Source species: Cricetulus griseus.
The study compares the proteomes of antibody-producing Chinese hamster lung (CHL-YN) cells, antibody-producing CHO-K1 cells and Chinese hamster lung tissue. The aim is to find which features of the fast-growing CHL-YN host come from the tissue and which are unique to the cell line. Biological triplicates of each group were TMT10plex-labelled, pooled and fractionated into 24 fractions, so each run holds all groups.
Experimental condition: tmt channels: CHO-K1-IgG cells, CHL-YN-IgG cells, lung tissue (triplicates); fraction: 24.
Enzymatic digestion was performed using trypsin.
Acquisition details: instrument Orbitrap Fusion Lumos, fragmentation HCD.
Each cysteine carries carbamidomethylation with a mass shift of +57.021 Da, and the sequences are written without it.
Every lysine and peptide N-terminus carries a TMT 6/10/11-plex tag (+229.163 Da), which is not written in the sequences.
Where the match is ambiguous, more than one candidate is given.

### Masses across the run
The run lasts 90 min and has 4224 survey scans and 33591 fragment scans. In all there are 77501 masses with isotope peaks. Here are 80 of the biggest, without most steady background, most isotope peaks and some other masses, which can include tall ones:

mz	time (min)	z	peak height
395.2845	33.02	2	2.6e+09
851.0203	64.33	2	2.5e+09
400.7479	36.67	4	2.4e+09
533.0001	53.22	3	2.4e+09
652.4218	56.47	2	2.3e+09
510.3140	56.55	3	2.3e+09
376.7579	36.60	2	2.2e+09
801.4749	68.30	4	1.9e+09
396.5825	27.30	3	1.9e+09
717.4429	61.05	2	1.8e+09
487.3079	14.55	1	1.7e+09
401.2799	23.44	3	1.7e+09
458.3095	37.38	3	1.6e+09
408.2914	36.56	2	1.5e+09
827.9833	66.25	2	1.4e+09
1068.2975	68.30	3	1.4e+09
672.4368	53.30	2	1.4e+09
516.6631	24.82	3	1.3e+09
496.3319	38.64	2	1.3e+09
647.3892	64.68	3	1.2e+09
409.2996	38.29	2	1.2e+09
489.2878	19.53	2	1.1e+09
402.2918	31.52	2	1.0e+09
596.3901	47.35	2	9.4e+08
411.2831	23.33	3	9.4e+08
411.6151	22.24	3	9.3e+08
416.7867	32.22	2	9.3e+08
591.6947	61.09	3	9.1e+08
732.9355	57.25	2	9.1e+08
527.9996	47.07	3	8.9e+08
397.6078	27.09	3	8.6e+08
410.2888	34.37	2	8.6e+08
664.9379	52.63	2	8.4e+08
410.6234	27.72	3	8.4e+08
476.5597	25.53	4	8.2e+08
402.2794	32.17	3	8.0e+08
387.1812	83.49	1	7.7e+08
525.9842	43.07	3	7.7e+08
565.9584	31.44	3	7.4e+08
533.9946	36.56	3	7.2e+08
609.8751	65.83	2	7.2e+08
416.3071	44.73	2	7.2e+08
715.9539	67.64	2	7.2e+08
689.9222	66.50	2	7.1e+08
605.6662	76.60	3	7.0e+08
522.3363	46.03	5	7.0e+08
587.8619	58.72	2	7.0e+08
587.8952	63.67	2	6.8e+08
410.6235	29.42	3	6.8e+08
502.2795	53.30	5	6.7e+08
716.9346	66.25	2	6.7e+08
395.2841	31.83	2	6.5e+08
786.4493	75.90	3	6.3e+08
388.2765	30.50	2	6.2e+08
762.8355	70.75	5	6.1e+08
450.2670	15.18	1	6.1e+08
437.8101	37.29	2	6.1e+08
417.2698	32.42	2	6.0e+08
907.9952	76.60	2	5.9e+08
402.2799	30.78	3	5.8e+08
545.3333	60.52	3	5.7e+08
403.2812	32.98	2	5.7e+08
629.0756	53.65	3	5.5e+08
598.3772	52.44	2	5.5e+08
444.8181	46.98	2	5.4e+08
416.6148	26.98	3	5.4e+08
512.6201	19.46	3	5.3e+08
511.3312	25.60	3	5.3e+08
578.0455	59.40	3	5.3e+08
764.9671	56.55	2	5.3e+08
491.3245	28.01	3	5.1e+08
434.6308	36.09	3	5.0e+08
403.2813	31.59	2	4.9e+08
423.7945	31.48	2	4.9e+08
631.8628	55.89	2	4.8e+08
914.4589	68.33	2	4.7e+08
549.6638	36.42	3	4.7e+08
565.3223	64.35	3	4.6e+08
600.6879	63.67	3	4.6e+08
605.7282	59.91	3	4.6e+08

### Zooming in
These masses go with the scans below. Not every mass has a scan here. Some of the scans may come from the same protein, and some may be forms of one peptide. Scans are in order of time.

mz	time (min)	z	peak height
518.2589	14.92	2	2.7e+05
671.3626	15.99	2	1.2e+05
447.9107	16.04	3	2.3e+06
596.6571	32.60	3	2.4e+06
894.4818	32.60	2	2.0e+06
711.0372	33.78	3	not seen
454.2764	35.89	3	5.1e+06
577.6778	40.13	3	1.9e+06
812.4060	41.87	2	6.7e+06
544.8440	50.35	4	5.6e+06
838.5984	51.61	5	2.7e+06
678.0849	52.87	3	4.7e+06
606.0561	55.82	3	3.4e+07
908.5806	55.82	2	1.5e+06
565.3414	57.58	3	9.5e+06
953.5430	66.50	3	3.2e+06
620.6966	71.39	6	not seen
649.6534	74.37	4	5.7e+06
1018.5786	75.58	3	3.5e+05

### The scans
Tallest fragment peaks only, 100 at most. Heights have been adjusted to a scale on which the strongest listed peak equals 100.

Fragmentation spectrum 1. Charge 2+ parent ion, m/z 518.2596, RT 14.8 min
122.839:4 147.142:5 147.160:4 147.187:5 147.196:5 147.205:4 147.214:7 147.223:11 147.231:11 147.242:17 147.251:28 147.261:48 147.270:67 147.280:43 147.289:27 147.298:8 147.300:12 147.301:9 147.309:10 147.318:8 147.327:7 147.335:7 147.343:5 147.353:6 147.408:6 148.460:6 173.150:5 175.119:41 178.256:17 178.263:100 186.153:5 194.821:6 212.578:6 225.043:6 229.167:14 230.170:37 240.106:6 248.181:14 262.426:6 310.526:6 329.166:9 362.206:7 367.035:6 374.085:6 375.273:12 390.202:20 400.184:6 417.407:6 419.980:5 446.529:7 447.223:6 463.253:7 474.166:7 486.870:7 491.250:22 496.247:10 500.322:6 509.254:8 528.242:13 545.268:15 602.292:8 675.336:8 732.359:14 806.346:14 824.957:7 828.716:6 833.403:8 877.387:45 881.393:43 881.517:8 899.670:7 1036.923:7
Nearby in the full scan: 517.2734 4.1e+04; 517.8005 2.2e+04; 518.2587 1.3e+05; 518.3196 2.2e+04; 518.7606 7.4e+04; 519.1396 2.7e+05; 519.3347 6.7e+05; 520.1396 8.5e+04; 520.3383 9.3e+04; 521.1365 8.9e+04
Leading candidate: CTPSGER
Confidence: 0.70
From: MAP7 domain-containing protein 1 isoform X2 (Map7d1, A0A9J7FCK6), if the peptide is right
Interpreted peaks: y1+ 175.119 | intact tag 230.170 | a1+ 362.206 | b1+ 390.202 | a2+ 463.253 | b2+ 491.250 | precursor-H2O++ 509.254 | y5-NH3+ 528.242 | y5+ 545.268 | b4+ 675.336 | b5+ 732.359

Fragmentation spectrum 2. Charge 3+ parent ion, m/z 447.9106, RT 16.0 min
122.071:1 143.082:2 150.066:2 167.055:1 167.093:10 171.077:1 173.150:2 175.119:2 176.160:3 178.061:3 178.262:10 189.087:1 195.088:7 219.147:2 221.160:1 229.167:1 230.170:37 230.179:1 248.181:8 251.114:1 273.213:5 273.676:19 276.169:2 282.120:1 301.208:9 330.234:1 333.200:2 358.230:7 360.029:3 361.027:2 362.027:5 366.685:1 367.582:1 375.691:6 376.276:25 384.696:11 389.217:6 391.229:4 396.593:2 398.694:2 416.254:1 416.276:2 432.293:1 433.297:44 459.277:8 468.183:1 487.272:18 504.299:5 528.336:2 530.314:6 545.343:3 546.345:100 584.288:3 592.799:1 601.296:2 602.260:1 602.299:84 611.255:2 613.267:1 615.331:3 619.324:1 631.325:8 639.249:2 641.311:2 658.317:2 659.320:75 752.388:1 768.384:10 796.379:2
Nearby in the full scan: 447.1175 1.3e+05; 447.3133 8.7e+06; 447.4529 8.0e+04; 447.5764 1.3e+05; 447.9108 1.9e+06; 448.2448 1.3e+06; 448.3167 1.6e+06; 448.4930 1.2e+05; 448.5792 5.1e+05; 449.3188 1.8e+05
Leading candidate: AGEDGHP[Oxidation]GK
Confidence: 0.90
From: Collagen, type I, alpha 2 (Col1a2, A0A8C2LLS0)
Interpreted peaks: internal P[Oxidation]G-CO 143.082 | internal GH-CO 167.093 | internal P[Oxidation]G 171.077 | internal GH 195.088 | intact tag 230.170 | internal HP[Oxidation] 251.114 | a1+ 273.213 | y3++ 273.676 | b1+ 301.208 | a2+ 330.234 | b2+ 358.230 | y1+ 376.276 | b6++ 398.694 | y2-NH3+ 416.276 | y2+ 433.297 | a3+ 459.277 | b3+ 487.272 | y3-H2O+ 528.336 | y3+ 546.345 | b4-H2O+ 584.288 | b4+ 602.299 | a5+ 631.325 | b5-H2O+ 641.311 | b5+ 659.320 | a6+ 768.384 | b6+ 796.379

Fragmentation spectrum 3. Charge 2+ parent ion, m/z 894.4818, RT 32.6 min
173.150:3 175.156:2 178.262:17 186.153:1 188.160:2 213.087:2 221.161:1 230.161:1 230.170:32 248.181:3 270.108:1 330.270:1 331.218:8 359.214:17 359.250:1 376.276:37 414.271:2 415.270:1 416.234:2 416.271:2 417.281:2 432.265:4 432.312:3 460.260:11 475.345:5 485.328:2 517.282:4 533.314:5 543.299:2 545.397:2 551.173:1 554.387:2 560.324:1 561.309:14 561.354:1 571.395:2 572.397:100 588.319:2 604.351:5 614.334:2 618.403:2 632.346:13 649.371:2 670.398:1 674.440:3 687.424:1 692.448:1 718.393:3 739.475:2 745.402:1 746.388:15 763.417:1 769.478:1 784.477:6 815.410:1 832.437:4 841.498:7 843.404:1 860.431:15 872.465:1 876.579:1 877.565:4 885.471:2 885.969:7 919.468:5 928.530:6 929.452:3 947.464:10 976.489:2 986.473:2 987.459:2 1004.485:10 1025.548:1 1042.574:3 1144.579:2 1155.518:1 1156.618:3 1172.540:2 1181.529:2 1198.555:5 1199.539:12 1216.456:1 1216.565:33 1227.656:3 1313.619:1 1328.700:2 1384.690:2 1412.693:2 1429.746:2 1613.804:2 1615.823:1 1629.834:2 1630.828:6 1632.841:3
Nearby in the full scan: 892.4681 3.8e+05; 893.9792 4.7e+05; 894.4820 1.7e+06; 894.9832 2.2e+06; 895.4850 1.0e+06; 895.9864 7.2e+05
Leading candidate: ETTANNSGPDPVK
Confidence: 0.99
From: MAP7 domain-containing protein 1 isoform X2 (Map7d1, A0A9J7FCK6)
Interpreted peaks: internal PD 213.087 | intact tag 230.170 | internal GPD 270.108 | a1+ 331.218 | b1+ 359.214 | y1-NH3+ 359.250 | y1+ 376.276 | a2+ 432.265 | b2+ 460.260 | y2+ 475.345 | a3+ 533.314 | b3-H2O+ 543.299 | y3-H2O+ 554.387 | b3+ 561.309 | y3+ 572.397 | a4+ 604.351 | y10++ 614.334 | b4+ 632.346 | y4-NH3+ 670.398 | y4+ 687.424 | a5+ 718.393 | b5+ 746.388 | y5+ 784.477 | a6+ 832.437 | y6+ 841.498 | b6-NH3+ 843.404 | b6+ 860.431 | precursor-H2O++ 885.471 | precursor-NH3++ 885.969 | a7+ 919.468 | y7+ 928.530 | b7-H2O+ 929.452 | b7+ 947.464 | a8+ 976.489 | b8-H2O+ 986.473 | b8-NH3+ 987.459 | b8+ 1004.485 | y8-NH3+ 1025.548 | y8+ 1042.574 | y9+ 1156.618 | b10-H2O+ 1198.555 | b10-NH3+ 1199.539 | b10+ 1216.565 | y10+ 1227.656 | b11+ 1313.619 | y11+ 1328.700 | a12+ 1384.690 | b12+ 1412.693 | y12+ 1429.746

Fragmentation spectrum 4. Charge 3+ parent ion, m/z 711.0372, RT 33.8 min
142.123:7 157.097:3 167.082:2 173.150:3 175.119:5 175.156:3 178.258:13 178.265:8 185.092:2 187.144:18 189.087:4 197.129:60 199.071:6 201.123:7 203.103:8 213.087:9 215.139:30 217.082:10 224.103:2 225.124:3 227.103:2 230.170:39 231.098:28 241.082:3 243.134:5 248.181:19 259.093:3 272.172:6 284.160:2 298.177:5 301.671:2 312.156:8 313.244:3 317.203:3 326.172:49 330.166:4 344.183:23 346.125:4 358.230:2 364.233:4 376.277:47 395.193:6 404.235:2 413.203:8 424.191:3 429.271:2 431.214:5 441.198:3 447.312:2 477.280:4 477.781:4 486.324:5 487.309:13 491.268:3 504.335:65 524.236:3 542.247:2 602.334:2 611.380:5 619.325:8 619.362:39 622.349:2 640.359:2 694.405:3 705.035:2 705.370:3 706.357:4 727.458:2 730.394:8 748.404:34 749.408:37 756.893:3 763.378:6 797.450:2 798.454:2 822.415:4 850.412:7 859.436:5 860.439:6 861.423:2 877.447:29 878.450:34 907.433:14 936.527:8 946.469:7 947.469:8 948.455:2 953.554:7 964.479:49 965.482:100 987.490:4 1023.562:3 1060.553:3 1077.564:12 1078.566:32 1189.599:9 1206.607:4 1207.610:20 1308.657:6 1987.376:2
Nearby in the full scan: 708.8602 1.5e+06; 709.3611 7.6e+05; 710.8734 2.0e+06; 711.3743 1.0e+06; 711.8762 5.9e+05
Leading candidate: SSSQSGSGPSSPESIVRPR
Confidence: 0.90
From: Leucine-rich repeat and calponin homology domain-containing protein 4 (Lrch4, A0A3L7HPC6)
Interpreted peaks: y1+ 175.119 | intact tag 230.170 | y2+ 272.172 | b1+ 317.203 | y6++ 364.233 | b2+ 404.235 | y8++ 477.280 | y8++ 13C 477.781 | b3+ 491.268 | b4+ 619.325 | precursor-H2O+++ 705.035 | precursor-H2O+++ 13C 705.370 | b5+ 706.357 | y6+ 727.458 | y15++ 756.893 | b6+ 763.378 | a7+ 822.415 | b7+ 850.412 | b8+ 907.433 | y8-NH3+ 936.527 | y8+ 953.554 | y9-NH3+ 1023.562

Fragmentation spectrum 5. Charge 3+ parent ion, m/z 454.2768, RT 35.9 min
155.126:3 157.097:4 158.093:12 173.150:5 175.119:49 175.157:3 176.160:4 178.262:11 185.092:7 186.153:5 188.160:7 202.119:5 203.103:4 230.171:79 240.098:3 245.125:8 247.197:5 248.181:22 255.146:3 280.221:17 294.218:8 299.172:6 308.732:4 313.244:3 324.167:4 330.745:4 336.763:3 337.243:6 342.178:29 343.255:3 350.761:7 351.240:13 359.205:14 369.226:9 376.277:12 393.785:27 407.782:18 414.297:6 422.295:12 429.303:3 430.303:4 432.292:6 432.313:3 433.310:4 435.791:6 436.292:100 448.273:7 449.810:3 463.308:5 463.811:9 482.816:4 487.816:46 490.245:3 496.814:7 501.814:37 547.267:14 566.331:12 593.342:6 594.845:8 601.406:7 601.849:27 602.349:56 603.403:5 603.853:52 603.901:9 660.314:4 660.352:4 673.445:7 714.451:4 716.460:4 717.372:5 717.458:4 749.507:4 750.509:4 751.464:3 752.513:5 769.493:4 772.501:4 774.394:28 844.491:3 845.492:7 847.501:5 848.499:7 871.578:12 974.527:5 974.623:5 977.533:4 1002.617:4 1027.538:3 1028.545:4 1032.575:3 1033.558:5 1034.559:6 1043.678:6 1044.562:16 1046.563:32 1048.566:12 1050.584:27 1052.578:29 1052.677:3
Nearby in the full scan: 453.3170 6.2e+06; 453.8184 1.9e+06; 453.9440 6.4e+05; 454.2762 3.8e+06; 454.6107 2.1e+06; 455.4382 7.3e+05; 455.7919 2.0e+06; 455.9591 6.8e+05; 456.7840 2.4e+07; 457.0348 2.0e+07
Leading candidate: KGGLGMPSR
Confidence: 0.99
From: Rho guanine nucleotide exchange factor 1 (A0A8C2LAQ4)
Interpreted peaks: y1-NH3+ 158.093 | y1+ 175.119 | intact tag 230.171 | y2-NH3+ 245.125 | b1++ 294.218 | y3-NH3+ 342.178 | b3++ 351.240 | y3+ 359.205 | b4++ 407.782 | b5++ 436.292 | precursor-H2O+++ 448.273 | y4+ 490.245 | b6++ 501.814 | y5+ 547.267 | y6+ 660.352 | y7+ 717.372 | y8+ 774.394 | b5+ 871.578 | a6+ 974.623 | b6+ 1002.617

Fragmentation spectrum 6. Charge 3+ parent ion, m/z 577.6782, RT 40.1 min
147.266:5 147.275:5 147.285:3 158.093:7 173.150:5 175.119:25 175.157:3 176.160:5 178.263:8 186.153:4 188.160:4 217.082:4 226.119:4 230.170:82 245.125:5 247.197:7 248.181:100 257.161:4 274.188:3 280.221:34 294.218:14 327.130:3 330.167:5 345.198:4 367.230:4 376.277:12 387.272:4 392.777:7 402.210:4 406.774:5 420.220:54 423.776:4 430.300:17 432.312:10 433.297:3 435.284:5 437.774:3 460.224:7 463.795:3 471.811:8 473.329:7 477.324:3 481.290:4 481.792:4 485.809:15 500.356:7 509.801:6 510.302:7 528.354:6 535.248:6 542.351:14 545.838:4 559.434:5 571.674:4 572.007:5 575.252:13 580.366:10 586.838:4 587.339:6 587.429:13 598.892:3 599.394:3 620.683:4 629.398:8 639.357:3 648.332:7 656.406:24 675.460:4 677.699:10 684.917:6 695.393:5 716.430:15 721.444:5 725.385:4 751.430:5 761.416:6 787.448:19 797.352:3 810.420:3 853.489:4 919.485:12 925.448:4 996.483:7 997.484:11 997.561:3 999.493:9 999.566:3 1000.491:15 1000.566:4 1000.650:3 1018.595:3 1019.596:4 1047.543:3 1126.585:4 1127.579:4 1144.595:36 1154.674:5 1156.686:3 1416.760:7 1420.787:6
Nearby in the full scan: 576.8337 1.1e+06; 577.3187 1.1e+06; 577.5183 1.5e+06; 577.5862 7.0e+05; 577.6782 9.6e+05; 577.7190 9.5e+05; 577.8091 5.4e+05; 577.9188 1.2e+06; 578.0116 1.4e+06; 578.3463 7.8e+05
Leading candidate: KPQGTLLDGTSR
Confidence: 0.99
From: a variant or close relative of Alcohol dehydrogenase 1 (LOC100773005, A0A9J7JBM1)
Interpreted peaks: y1-NH3+ 158.093 | y1+ 175.119 | intact tag 230.170 | y2-NH3+ 245.125 | b1++ 294.218 | y4-H2O+ 402.210 | b3++ 406.774 | y4+ 420.220 | b4++ 435.284 | b5++ 485.809 | y5+ 535.248 | b6++ 542.351 | a1+ 559.434 | precursor-H2O+++ 571.674 | precursor-NH3+++ 572.007 | b1+ 587.429 | b7++ 598.892 | b7++ 13C 599.394 | y6+ 648.332 | b8++ 656.406 | b9++ 684.917 | y7+ 761.416 | y9+ 919.485 | y10+ 1047.543 | y11-H2O+ 1126.585 | y11-NH3+ 1127.579 | y11+ 1144.595

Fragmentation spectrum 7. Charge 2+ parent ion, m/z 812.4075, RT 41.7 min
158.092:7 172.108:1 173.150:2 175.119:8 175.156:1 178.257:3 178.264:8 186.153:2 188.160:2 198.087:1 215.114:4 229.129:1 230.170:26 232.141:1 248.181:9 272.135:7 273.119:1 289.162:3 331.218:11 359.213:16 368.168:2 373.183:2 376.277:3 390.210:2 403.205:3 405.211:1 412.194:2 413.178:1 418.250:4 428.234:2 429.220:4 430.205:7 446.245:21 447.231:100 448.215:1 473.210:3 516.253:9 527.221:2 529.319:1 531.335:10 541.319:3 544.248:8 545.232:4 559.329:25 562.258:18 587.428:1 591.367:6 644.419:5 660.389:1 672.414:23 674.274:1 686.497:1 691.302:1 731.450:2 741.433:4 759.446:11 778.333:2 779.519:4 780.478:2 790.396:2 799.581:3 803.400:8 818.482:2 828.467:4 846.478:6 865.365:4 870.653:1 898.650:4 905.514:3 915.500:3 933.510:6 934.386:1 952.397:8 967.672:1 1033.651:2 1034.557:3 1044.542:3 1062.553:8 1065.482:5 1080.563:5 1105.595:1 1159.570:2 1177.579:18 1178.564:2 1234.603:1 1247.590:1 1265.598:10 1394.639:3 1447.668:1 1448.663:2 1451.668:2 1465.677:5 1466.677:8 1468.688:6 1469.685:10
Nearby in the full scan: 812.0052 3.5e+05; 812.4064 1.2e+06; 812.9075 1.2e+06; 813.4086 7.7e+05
Leading candidate: ESLLSSSEN[Deamidated]GTGGR
Confidence: 0.99
From: Rho guanine nucleotide exchange factor 1 (A0A8C2LAQ4)
Interpreted peaks: y1-NH3+ 158.092 | y1+ 175.119 | y2-NH3+ 215.114 | intact tag 230.170 | y2+ 232.141 | y3-NH3+ 272.135 | internal GTGG 273.119 | y3+ 289.162 | a1+ 331.218 | b1+ 359.213 | y4-NH3+ 373.183 | y4+ 390.210 | a2+ 418.250 | b2-H2O+ 428.234 | y5-H2O+ 429.220 | y5-NH3+ 430.205 | b2+ 446.245 | y5+ 447.231 | a3+ 531.335 | b3-H2O+ 541.319 | y6-H2O+ 544.248 | y6-NH3+ 545.232 | b3+ 559.329 | y6+ 562.258 | a4+ 644.419 | b4+ 672.414 | y7-NH3+ 674.274 | y7+ 691.302 | a5+ 731.450 | b5-H2O+ 741.433 | b5+ 759.446 | y8+ 778.333 | precursor-H2O++ 803.400 | a6+ 818.482 | b6-H2O+ 828.467 | b6+ 846.478 | y9+ 865.365 | a7+ 905.514 | b7-H2O+ 915.500 | b7+ 933.510 | y10-H2O+ 934.386 | y10+ 952.397 | a8+ 1034.557 | b8-H2O+ 1044.542 | b8+ 1062.553 | y11+ 1065.482 | b9-H2O+ 1159.570 | b9+ 1177.579 | y12+ 1178.564 | b10+ 1234.603 | y13-H2O+ 1247.590 | y13+ 1265.598

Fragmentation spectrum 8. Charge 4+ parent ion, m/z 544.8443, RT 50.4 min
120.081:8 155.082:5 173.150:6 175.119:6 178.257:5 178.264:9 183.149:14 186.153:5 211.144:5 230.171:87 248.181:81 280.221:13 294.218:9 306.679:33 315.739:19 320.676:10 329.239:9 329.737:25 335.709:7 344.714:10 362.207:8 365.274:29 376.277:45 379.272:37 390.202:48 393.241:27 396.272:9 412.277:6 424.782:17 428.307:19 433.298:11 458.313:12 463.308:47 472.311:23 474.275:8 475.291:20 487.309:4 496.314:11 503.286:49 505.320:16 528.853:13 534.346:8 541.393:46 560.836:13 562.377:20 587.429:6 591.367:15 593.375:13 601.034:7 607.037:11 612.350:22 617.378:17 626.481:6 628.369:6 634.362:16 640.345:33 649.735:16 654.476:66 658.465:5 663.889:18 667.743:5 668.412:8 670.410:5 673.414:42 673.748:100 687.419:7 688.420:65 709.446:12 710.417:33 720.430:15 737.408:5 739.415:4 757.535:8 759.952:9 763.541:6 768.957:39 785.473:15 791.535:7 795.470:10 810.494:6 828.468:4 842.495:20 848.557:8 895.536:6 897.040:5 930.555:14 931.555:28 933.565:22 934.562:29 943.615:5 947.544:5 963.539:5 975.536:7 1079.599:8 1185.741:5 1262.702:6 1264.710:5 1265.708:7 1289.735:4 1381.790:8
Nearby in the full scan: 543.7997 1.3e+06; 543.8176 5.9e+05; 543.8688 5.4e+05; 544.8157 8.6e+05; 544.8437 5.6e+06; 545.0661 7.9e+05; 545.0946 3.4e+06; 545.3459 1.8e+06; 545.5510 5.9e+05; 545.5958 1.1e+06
Leading candidate: KAVWLEKEEK
Confidence: 0.99
From: MAP7 domain-containing protein 1 isoform X2 (Map7d1, A0A9J7FCK6)
Interpreted peaks: intact tag 230.171 | b1++ 294.218 | b2++ 329.737 | y1+ 376.277 | b3++ 379.272 | b4-H2O++ 463.308 | b4++ 472.311 | y2-H2O+ 487.309 | y4++ 496.314 | y2+ 505.320 | b5++ 528.853 | y5++ 560.836 | b1+ 587.429 | b6++ 593.375 | b9+++ 601.034 | y6++ 617.378 | y3+ 634.362 | b2+ 658.465 | y7++ 710.417 | b3+ 757.535 | y8++ 759.952 | y9++ 795.470 | b4+ 943.615 | b6+ 1185.741

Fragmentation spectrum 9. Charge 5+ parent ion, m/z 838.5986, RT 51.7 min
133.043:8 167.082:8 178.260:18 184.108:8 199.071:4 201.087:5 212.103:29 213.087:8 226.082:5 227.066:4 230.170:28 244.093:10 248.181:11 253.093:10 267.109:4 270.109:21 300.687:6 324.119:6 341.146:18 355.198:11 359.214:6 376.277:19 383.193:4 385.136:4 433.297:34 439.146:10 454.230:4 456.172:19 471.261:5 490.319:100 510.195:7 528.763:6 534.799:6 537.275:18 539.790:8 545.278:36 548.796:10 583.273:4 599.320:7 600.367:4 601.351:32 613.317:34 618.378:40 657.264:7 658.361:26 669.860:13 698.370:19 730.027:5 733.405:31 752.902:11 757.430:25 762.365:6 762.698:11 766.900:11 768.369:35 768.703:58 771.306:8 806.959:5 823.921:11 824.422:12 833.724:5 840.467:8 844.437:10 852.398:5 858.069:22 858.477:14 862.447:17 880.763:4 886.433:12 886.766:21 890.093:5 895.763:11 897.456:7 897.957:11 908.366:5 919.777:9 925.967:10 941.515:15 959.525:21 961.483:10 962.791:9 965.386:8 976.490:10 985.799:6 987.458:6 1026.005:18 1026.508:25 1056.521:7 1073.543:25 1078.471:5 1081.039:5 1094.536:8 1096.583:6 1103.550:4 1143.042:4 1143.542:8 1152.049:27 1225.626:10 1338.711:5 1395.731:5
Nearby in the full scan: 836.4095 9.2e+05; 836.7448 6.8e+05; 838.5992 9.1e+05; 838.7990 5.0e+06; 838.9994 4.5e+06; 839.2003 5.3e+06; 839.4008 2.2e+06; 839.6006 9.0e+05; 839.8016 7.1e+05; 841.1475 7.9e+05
Leading candidate: EADLVTTHELGHNFGAEHDPDGLAECAPNEDQGGK
Confidence: 0.99
From: Disintegrin and metalloproteinase domain-containing protein 17 (Adam17, Q6W3F8)
Interpreted peaks: imm C(cam) 133.043 | internal PN-CO 184.108 | internal AE 201.087 | internal PN 212.103 | internal DP 213.087 | internal NE-H2O 226.082 | intact tag 230.170 | internal NE 244.093 | internal HD 253.093 | internal HE 267.109 | internal PDG 270.109 | internal PNE 341.146 | b1+ 359.214 | y1+ 376.277 | internal PDGL 383.193 | internal DPDG 385.136 | y2+ 433.297 | internal PDGLA 454.230 | internal PNED 456.172 | y3+ 490.319 | y8-NH3++ 528.763 | y8++ 537.275 | b8-H2O++ 539.790 | b3+ 545.278 | b8++ 548.796 | internal PDGLAE 583.273 | y4-H2O+ 600.367 | y4-NH3+ 601.351 | b9++ 613.317 | y4+ 618.378 | b4+ 658.361 | b10++ 669.860 | b11++ 698.370 | b18+++ 730.027 | y5+ 733.405 | b5+ 757.430 | b12++ 766.900 | b19+++ 768.369 | b19+++ 13C 768.703 | b13++ 823.921 | b13++ 13C 824.422 | b6-H2O+ 840.467 | y6-H2O+ 844.437 | b22+++ 858.069 | b6+ 858.477 | y6+ 862.447 | b23+++ 895.763 | b14++ 897.456 | b14++ 13C 897.957 | b15++ 925.967 | b7-H2O+ 941.515 | b7+ 959.525 | b16++ 961.483 | y7+ 976.490 | b17++ 1026.005 | b17++ 13C 1026.508 | y8-NH3+ 1056.521 | y8+ 1073.543 | b18++ 1094.536 | b8+ 1096.583 | b19-H2O++ 1143.042 | b19-NH3++ 1143.542 | b19++ 1152.049 | b9+ 1225.626 | b10+ 1338.711 | b11+ 1395.731

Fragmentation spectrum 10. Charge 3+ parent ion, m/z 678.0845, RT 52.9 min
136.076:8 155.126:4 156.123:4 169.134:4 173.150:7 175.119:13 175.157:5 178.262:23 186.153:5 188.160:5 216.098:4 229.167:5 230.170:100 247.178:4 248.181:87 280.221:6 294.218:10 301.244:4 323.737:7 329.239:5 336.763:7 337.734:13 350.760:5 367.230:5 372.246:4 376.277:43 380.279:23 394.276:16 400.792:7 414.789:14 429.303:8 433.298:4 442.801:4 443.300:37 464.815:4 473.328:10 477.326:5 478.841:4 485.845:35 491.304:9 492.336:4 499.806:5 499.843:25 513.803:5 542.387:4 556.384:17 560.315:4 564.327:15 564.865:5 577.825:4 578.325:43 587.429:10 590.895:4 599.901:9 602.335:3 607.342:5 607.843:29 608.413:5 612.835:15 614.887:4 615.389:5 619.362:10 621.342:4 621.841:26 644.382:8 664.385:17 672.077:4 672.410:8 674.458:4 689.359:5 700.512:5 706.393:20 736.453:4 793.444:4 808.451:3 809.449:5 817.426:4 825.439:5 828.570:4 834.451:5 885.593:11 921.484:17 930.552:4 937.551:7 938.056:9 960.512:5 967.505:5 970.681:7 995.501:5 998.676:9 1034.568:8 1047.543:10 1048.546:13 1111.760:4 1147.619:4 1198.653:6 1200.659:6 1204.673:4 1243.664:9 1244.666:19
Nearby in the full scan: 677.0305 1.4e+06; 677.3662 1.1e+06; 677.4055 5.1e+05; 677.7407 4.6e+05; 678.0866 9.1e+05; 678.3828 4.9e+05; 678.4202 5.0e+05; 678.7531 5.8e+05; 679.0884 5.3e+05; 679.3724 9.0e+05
Leading candidate: KLQGILSQSQDK
Confidence: 0.99
From: Golgin subfamily A member 4 isoform X2 (Golga4, A0A9J7FX88)
Interpreted peaks: intact tag 230.170 | b1++ 294.218 | b2++ 350.760 | y1+ 376.277 | b3++ 414.789 | b4++ 443.300 | y2+ 491.304 | b5++ 499.843 | b6++ 556.384 | b1+ 587.429 | b7-H2O++ 590.895 | b7++ 599.901 | y3-NH3+ 602.335 | y3+ 619.362 | precursor-H2O+++ 672.077 | precursor-NH3+++ 672.410 | b2+ 700.512 | y4+ 706.393 | y5-NH3+ 817.426 | b3+ 828.570 | y5+ 834.451 | b4+ 885.593 | y6+ 921.484 | a5+ 970.681 | b5+ 998.676 | y7+ 1034.568 | b6+ 1111.760 | y9+ 1204.673

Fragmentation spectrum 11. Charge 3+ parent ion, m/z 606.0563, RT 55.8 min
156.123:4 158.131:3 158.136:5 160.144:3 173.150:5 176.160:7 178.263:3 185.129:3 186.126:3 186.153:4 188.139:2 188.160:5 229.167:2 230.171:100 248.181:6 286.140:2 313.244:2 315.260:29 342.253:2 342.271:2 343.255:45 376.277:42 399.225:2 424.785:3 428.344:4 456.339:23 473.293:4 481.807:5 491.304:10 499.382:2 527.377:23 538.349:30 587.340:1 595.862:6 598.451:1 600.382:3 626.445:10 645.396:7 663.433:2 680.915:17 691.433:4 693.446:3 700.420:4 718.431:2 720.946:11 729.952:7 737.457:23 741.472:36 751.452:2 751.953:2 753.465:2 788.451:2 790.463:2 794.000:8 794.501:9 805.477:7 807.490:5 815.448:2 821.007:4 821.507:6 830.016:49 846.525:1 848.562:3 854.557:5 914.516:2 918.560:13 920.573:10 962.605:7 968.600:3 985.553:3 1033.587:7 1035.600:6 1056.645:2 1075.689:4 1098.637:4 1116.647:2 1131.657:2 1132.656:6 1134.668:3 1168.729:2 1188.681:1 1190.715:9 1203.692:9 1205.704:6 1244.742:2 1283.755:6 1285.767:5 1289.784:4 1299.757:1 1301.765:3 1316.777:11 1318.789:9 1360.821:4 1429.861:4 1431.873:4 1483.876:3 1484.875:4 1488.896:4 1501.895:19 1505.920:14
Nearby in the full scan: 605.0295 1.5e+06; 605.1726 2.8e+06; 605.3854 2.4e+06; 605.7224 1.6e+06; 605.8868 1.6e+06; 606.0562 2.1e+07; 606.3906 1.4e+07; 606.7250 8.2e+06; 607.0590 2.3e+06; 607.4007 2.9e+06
Leading candidate: IIAVDINKDK
Confidence: 0.99
From: Alcohol dehydrogenase 1 (LOC100773005, A0A9J7JBM1)
Interpreted peaks: internal IA 185.129 | intact tag 230.171 | internal AVD 286.140 | a1+ 315.260 | b1+ 343.255 | y1+ 376.277 | internal IAVD 399.225 | y3++ 424.785 | a2+ 428.344 | b2+ 456.339 | y2-H2O+ 473.293 | y4++ 481.807 | y2+ 491.304 | a3+ 499.382 | b3+ 527.377 | y5++ 538.349 | internal NKD 587.340 | y6++ 595.862 | a4+ 598.451 | precursor-NH3+++ 600.382 | b4+ 626.445 | y7++ 645.396 | b8++ 663.433 | y8++ 680.915 | internal DINK 700.420 | b9++ 720.946 | y9++ 737.457 | b5+ 741.472 | y3+ 848.562 | b6+ 854.557 | y4+ 962.605 | b7+ 968.600 | y5+ 1075.689 | y6+ 1190.715 | y7+ 1289.784 | y8+ 1360.821

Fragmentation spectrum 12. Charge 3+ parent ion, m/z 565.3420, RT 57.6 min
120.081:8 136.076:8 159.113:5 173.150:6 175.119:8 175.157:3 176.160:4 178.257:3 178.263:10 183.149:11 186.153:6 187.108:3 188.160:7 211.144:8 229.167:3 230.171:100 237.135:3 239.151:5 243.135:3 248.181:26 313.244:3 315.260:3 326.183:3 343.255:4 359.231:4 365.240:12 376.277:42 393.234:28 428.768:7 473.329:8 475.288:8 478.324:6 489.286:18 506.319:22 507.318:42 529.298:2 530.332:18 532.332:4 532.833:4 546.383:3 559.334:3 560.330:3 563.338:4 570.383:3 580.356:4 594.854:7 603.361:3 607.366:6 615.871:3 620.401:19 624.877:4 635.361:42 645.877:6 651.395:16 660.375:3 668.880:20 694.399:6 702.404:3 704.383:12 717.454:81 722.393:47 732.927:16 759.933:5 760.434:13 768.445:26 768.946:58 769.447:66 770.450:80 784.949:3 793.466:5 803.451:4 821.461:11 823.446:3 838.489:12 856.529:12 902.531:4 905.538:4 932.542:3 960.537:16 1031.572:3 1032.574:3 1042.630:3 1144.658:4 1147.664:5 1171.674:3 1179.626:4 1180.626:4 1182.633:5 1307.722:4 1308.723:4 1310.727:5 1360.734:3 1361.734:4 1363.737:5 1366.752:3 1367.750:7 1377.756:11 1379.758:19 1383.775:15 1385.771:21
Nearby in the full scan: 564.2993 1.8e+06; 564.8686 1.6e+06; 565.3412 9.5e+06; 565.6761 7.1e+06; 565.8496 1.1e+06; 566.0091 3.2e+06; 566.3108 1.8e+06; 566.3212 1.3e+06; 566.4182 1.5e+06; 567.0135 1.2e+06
Leading candidate: YLESVRPLMK
Confidence: 0.99
From: Carnitine O-palmitoyltransferase 1, liver isoform (Cpt1a, A0A8C2QKQ4)
Interpreted peaks: imm Y 136.076 | intact tag 230.171 | y4++ 359.231 | a1+ 365.240 | y1+ 376.277 | b1+ 393.234 | y5-NH3++ 428.768 | a2+ 478.324 | b6++ 489.286 | b2+ 506.319 | y2+ 507.318 | b7-NH3++ 529.298 | y7++ 530.332 | precursor-H2O+++ 559.334 | y8++ 594.854 | a3+ 607.366 | y3+ 620.401 | b3+ 635.361 | y9++ 651.395 | a4+ 694.399 | b4-H2O+ 704.383 | y4+ 717.454 | b4+ 722.393 | a5+ 793.466 | b5-H2O+ 803.451 | b5+ 821.461 | y5-NH3+ 856.529 | b6-NH3+ 960.537 | y7-NH3+ 1042.630 | y8-NH3+ 1171.674

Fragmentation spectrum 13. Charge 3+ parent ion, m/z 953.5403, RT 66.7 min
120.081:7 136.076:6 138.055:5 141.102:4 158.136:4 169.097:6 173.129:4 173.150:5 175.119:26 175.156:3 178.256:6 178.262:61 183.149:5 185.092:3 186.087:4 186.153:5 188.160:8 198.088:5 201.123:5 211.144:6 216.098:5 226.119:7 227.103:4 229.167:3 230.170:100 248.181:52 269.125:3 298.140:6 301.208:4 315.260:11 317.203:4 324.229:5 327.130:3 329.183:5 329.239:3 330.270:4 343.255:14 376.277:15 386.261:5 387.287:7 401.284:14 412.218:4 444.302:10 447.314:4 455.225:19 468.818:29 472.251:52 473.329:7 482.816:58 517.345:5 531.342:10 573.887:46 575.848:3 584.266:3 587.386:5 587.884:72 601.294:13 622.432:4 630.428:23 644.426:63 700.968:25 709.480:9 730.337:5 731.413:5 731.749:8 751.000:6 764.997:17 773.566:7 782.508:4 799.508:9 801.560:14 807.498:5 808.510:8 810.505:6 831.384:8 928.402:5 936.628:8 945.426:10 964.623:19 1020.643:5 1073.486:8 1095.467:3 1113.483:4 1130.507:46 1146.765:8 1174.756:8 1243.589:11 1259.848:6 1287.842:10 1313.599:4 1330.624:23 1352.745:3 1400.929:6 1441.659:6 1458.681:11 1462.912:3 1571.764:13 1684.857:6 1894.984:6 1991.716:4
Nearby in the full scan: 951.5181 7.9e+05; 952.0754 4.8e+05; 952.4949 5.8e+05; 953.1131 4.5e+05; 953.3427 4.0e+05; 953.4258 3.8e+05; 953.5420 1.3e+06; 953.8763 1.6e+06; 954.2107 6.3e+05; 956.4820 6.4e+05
Leading candidate: LTKYPLLLQSIGQNTEEPAER
Confidence: 0.99
From: Rho guanine nucleotide exchange factor 1 (A0A8C2LAQ4)
Interpreted peaks: imm Y 136.076 | internal PA-CO 141.102 | internal PA 169.097 | internal SI-CO 173.129 | y1+ 175.119 | internal PL-CO 183.149 | internal GQ 186.087 | internal QS-H2O 198.088 | internal SI 201.123 | internal PL 211.144 | internal QS 216.098 | internal EP 227.103 | intact tag 230.170 | internal EPA 298.140 | a1+ 315.260 | internal PLL 324.229 | internal LQS 329.183 | b1+ 343.255 | b3++ 401.284 | b2+ 444.302 | y4-NH3+ 455.225 | y4+ 472.251 | b4++ 482.816 | b5++ 531.342 | y5-NH3+ 584.266 | b6++ 587.884 | y5+ 601.294 | b7++ 644.426 | b8++ 700.968 | y6+ 730.337 | b9++ 764.997 | a3+ 773.566 | b10-H2O++ 799.508 | b3+ 801.560 | b10++ 808.510 | y7+ 831.384 | y8-NH3+ 928.402 | a4+ 936.628 | y8+ 945.426 | b4+ 964.623 | y9+ 1073.486 | y10-NH3+ 1113.483 | y10+ 1130.507 | a6+ 1146.765 | b6+ 1174.756 | y11+ 1243.589 | a7+ 1259.848 | b7+ 1287.842 | y12-NH3+ 1313.599 | y12+ 1330.624 | b8+ 1400.929 | y13-NH3+ 1441.659 | y13+ 1458.681 | y14+ 1571.764 | y15+ 1684.857 | y17+ 1894.984

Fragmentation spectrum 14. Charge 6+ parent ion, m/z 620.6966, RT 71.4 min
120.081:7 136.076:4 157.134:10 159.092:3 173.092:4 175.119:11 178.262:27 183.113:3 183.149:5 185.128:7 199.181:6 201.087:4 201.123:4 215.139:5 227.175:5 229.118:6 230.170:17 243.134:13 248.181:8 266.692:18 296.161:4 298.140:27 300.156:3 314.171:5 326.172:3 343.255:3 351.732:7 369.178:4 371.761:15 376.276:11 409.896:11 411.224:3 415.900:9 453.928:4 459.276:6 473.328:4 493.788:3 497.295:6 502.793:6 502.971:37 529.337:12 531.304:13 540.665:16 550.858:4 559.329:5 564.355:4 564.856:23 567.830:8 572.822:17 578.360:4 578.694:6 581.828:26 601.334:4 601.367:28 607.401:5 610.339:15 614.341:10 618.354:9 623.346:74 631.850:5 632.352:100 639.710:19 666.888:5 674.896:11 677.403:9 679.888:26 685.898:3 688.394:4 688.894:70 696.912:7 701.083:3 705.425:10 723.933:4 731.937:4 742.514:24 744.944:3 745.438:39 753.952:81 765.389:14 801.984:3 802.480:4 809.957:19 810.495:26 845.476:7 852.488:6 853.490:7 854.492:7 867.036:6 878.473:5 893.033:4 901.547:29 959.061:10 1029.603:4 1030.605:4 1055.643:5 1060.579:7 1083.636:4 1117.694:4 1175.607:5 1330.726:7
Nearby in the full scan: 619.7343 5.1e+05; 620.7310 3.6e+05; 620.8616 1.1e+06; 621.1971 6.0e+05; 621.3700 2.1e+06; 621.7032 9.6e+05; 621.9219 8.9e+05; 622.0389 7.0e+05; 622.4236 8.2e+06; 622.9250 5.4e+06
Leading candidate: unidentified

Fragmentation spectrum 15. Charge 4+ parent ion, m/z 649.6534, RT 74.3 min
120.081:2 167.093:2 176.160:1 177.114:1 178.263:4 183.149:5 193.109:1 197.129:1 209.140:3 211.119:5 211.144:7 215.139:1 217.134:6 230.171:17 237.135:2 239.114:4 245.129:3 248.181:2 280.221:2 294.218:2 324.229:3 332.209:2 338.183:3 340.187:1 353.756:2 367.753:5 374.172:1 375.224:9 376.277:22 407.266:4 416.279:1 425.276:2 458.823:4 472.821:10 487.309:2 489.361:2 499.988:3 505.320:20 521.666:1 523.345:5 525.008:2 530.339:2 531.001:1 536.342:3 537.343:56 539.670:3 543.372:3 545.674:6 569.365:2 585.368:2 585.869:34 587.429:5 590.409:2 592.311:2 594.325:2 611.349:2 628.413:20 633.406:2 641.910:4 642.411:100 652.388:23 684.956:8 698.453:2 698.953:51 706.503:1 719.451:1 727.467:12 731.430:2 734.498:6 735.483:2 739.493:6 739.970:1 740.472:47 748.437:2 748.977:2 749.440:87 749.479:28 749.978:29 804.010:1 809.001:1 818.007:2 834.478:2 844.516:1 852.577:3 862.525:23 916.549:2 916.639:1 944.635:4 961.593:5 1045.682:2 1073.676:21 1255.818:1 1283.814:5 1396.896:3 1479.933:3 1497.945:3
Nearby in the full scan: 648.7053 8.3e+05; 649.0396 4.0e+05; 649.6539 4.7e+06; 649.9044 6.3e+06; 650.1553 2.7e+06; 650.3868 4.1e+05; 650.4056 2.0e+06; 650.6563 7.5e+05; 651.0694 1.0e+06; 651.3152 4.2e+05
Leading candidate: KFPLEPLITHVLPFEK
Confidence: 0.99
From: Alcohol dehydrogenase 1 (LOC100773005, A0A9J7JBM1)
Interpreted peaks: imm F 120.081 | internal PL-CO 183.149 | internal IT-H2O 197.129 | internal HV-CO 209.140 | internal TH-CO 211.119 | internal PL 211.144 | internal IT 215.139 | internal FP-CO 217.134 | intact tag 230.171 | internal HV 237.135 | internal TH 239.114 | internal FP 245.129 | b1++ 294.218 | internal PLI 324.229 | internal THV 338.183 | internal PLE 340.187 | b2++ 367.753 | internal PFE 374.172 | y4++ 375.224 | y1+ 376.277 | b3++ 416.279 | internal PLIT 425.276 | b4++ 472.821 | y2-H2O+ 487.309 | y2+ 505.320 | b5++ 537.343 | b10+++ 545.674 | b6++ 585.869 | b1+ 587.429 | b7-H2O++ 633.406 | b7++ 642.411 | y3+ 652.388 | b8++ 698.953 | a2+ 706.503 | y4-H2O+ 731.430 | b2+ 734.498 | b9-H2O++ 740.472 | y4+ 749.440 | b9++ 749.479 | b9++ 13C 749.978 | b10-H2O++ 809.001 | b10++ 818.007 | y5-H2O+ 844.516 | y5+ 862.525 | a4+ 916.639 | b4+ 944.635 | y6+ 961.593 | a5+ 1045.682 | b5+ 1073.676 | a7+ 1255.818 | b7+ 1283.814 | b8+ 1396.896 | b9-H2O+ 1479.933 | b9+ 1497.945

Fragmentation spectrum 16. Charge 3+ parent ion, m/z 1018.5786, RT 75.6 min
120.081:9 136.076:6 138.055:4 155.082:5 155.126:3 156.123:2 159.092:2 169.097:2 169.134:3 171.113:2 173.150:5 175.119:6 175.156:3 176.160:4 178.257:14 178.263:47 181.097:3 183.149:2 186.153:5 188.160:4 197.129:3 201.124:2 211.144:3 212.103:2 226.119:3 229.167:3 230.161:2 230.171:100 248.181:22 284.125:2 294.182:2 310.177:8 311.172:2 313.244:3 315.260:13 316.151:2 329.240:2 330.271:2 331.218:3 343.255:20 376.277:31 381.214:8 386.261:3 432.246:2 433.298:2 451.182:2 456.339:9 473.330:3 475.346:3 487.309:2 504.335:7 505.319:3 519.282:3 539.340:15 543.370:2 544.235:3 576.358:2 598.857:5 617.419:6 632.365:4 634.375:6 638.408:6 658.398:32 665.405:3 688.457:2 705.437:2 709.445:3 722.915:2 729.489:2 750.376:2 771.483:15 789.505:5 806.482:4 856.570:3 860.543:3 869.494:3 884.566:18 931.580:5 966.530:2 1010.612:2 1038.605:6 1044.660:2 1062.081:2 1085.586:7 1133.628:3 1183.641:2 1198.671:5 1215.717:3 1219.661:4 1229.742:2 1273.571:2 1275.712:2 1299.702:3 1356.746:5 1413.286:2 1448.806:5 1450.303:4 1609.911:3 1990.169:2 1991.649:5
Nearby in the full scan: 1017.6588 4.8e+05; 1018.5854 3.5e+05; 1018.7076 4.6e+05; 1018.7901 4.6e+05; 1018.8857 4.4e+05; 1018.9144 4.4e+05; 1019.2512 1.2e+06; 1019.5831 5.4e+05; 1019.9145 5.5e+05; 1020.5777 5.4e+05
Leading candidate: ILSDLLPFCRPGPEGQLAATALQK
Confidence: 0.99
From: Rho guanine nucleotide exchange factor 1 (A0A8C2LAQ4)
Interpreted peaks: imm F 120.081 | intact tag 230.171 | internal GPE 284.125 | a1+ 315.260 | internal LSD 316.151 | b1+ 343.255 | y1+ 376.277 | b2+ 456.339 | y2-NH3+ 487.309 | y2+ 504.335 | b3+ 543.370 | y3+ 617.419 | b4+ 658.398 | y4+ 688.457 | b10++ 722.915 | b5+ 771.483 | y5+ 789.505 | a6+ 856.570 | y6+ 860.543 | b6+ 884.566 | y7+ 931.580 | y8+ 1044.660 | b17++ 1062.081 | y18++ 1085.586 | b20++ 1183.641 | y20++ 1198.671 | y10+ 1229.742 | b22++ 1275.712 | y22++ 1299.702 | y14+ 1609.911

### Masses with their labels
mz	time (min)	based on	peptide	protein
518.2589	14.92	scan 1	CTPSGER (uncertain)	Map7d1, if the peptide is right
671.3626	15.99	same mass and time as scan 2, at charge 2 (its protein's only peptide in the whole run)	AGEDGHP[Oxidation]GK	Col1a2 (rests on one peptide)
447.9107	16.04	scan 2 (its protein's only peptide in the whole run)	AGEDGHP[Oxidation]GK	Col1a2 (rests on one peptide)
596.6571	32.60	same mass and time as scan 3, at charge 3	ETTANNSGPDPVK	Map7d1
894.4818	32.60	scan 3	ETTANNSGPDPVK	Map7d1
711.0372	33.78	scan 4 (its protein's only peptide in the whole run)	SSSQSGSGPSSPESIVRPR	Lrch4 (rests on one peptide)
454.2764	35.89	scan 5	KGGLGMPSR	Rho guanine nucleotide exchange factor 1 (A0A8C2LAQ4)
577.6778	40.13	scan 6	KPQGTLLDGTSR	a variant or close relative of Alcohol dehydrogenase 1 (A0A9J7JBM1)
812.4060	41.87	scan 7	ESLLSSSEN[Deamidated]GTGGR	Rho guanine nucleotide exchange factor 1 (A0A8C2LAQ4)
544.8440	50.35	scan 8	KAVWLEKEEK	Map7d1
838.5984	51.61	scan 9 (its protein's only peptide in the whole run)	EADLVTTHELGHNFGAEHDPDGLAECAPNEDQGGK	Adam17 (rests on one peptide)
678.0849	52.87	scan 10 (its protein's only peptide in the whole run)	KLQGILSQSQDK	Golga4 (rests on one peptide)
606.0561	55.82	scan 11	IIAVDINKDK	Alcohol dehydrogenase 1 (A0A9J7JBM1)
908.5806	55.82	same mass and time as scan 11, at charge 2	IIAVDINKDK	Alcohol dehydrogenase 1 (A0A9J7JBM1)
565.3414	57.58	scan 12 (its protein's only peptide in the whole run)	YLESVRPLMK	Cpt1a (rests on one peptide)
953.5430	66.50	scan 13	LTKYPLLLQSIGQNTEEPAER	Rho guanine nucleotide exchange factor 1 (A0A8C2LAQ4)
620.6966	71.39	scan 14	no label	-
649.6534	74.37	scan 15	KFPLEPLITHVLPFEK	Alcohol dehydrogenase 1 (A0A9J7JBM1)
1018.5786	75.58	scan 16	ILSDLLPFCRPGPEGQLAATALQK	Rho guanine nucleotide exchange factor 1 (A0A8C2LAQ4)

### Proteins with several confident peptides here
- Scans 3 and 8: 2 peptides of MAP7 domain-containing protein 1 isoform X2 (Map7d1, A0A9J7FCK6). These scans cover residues 159-168 and 735-747 of its 841 residues. Scan 1 may belong here too.
- Scans 5, 7, 13 and 16: 4 peptides of Rho guanine nucleotide exchange factor 1 (A0A8C2LAQ4). These scans cover residues 290-298, 612-632, 829-842 and 854-877 of its 1012 residues.
- Scans 6, 11 and 15: 3 peptides of Alcohol dehydrogenase 1 (LOC100773005, A0A9J7JBM1) or of its close relatives.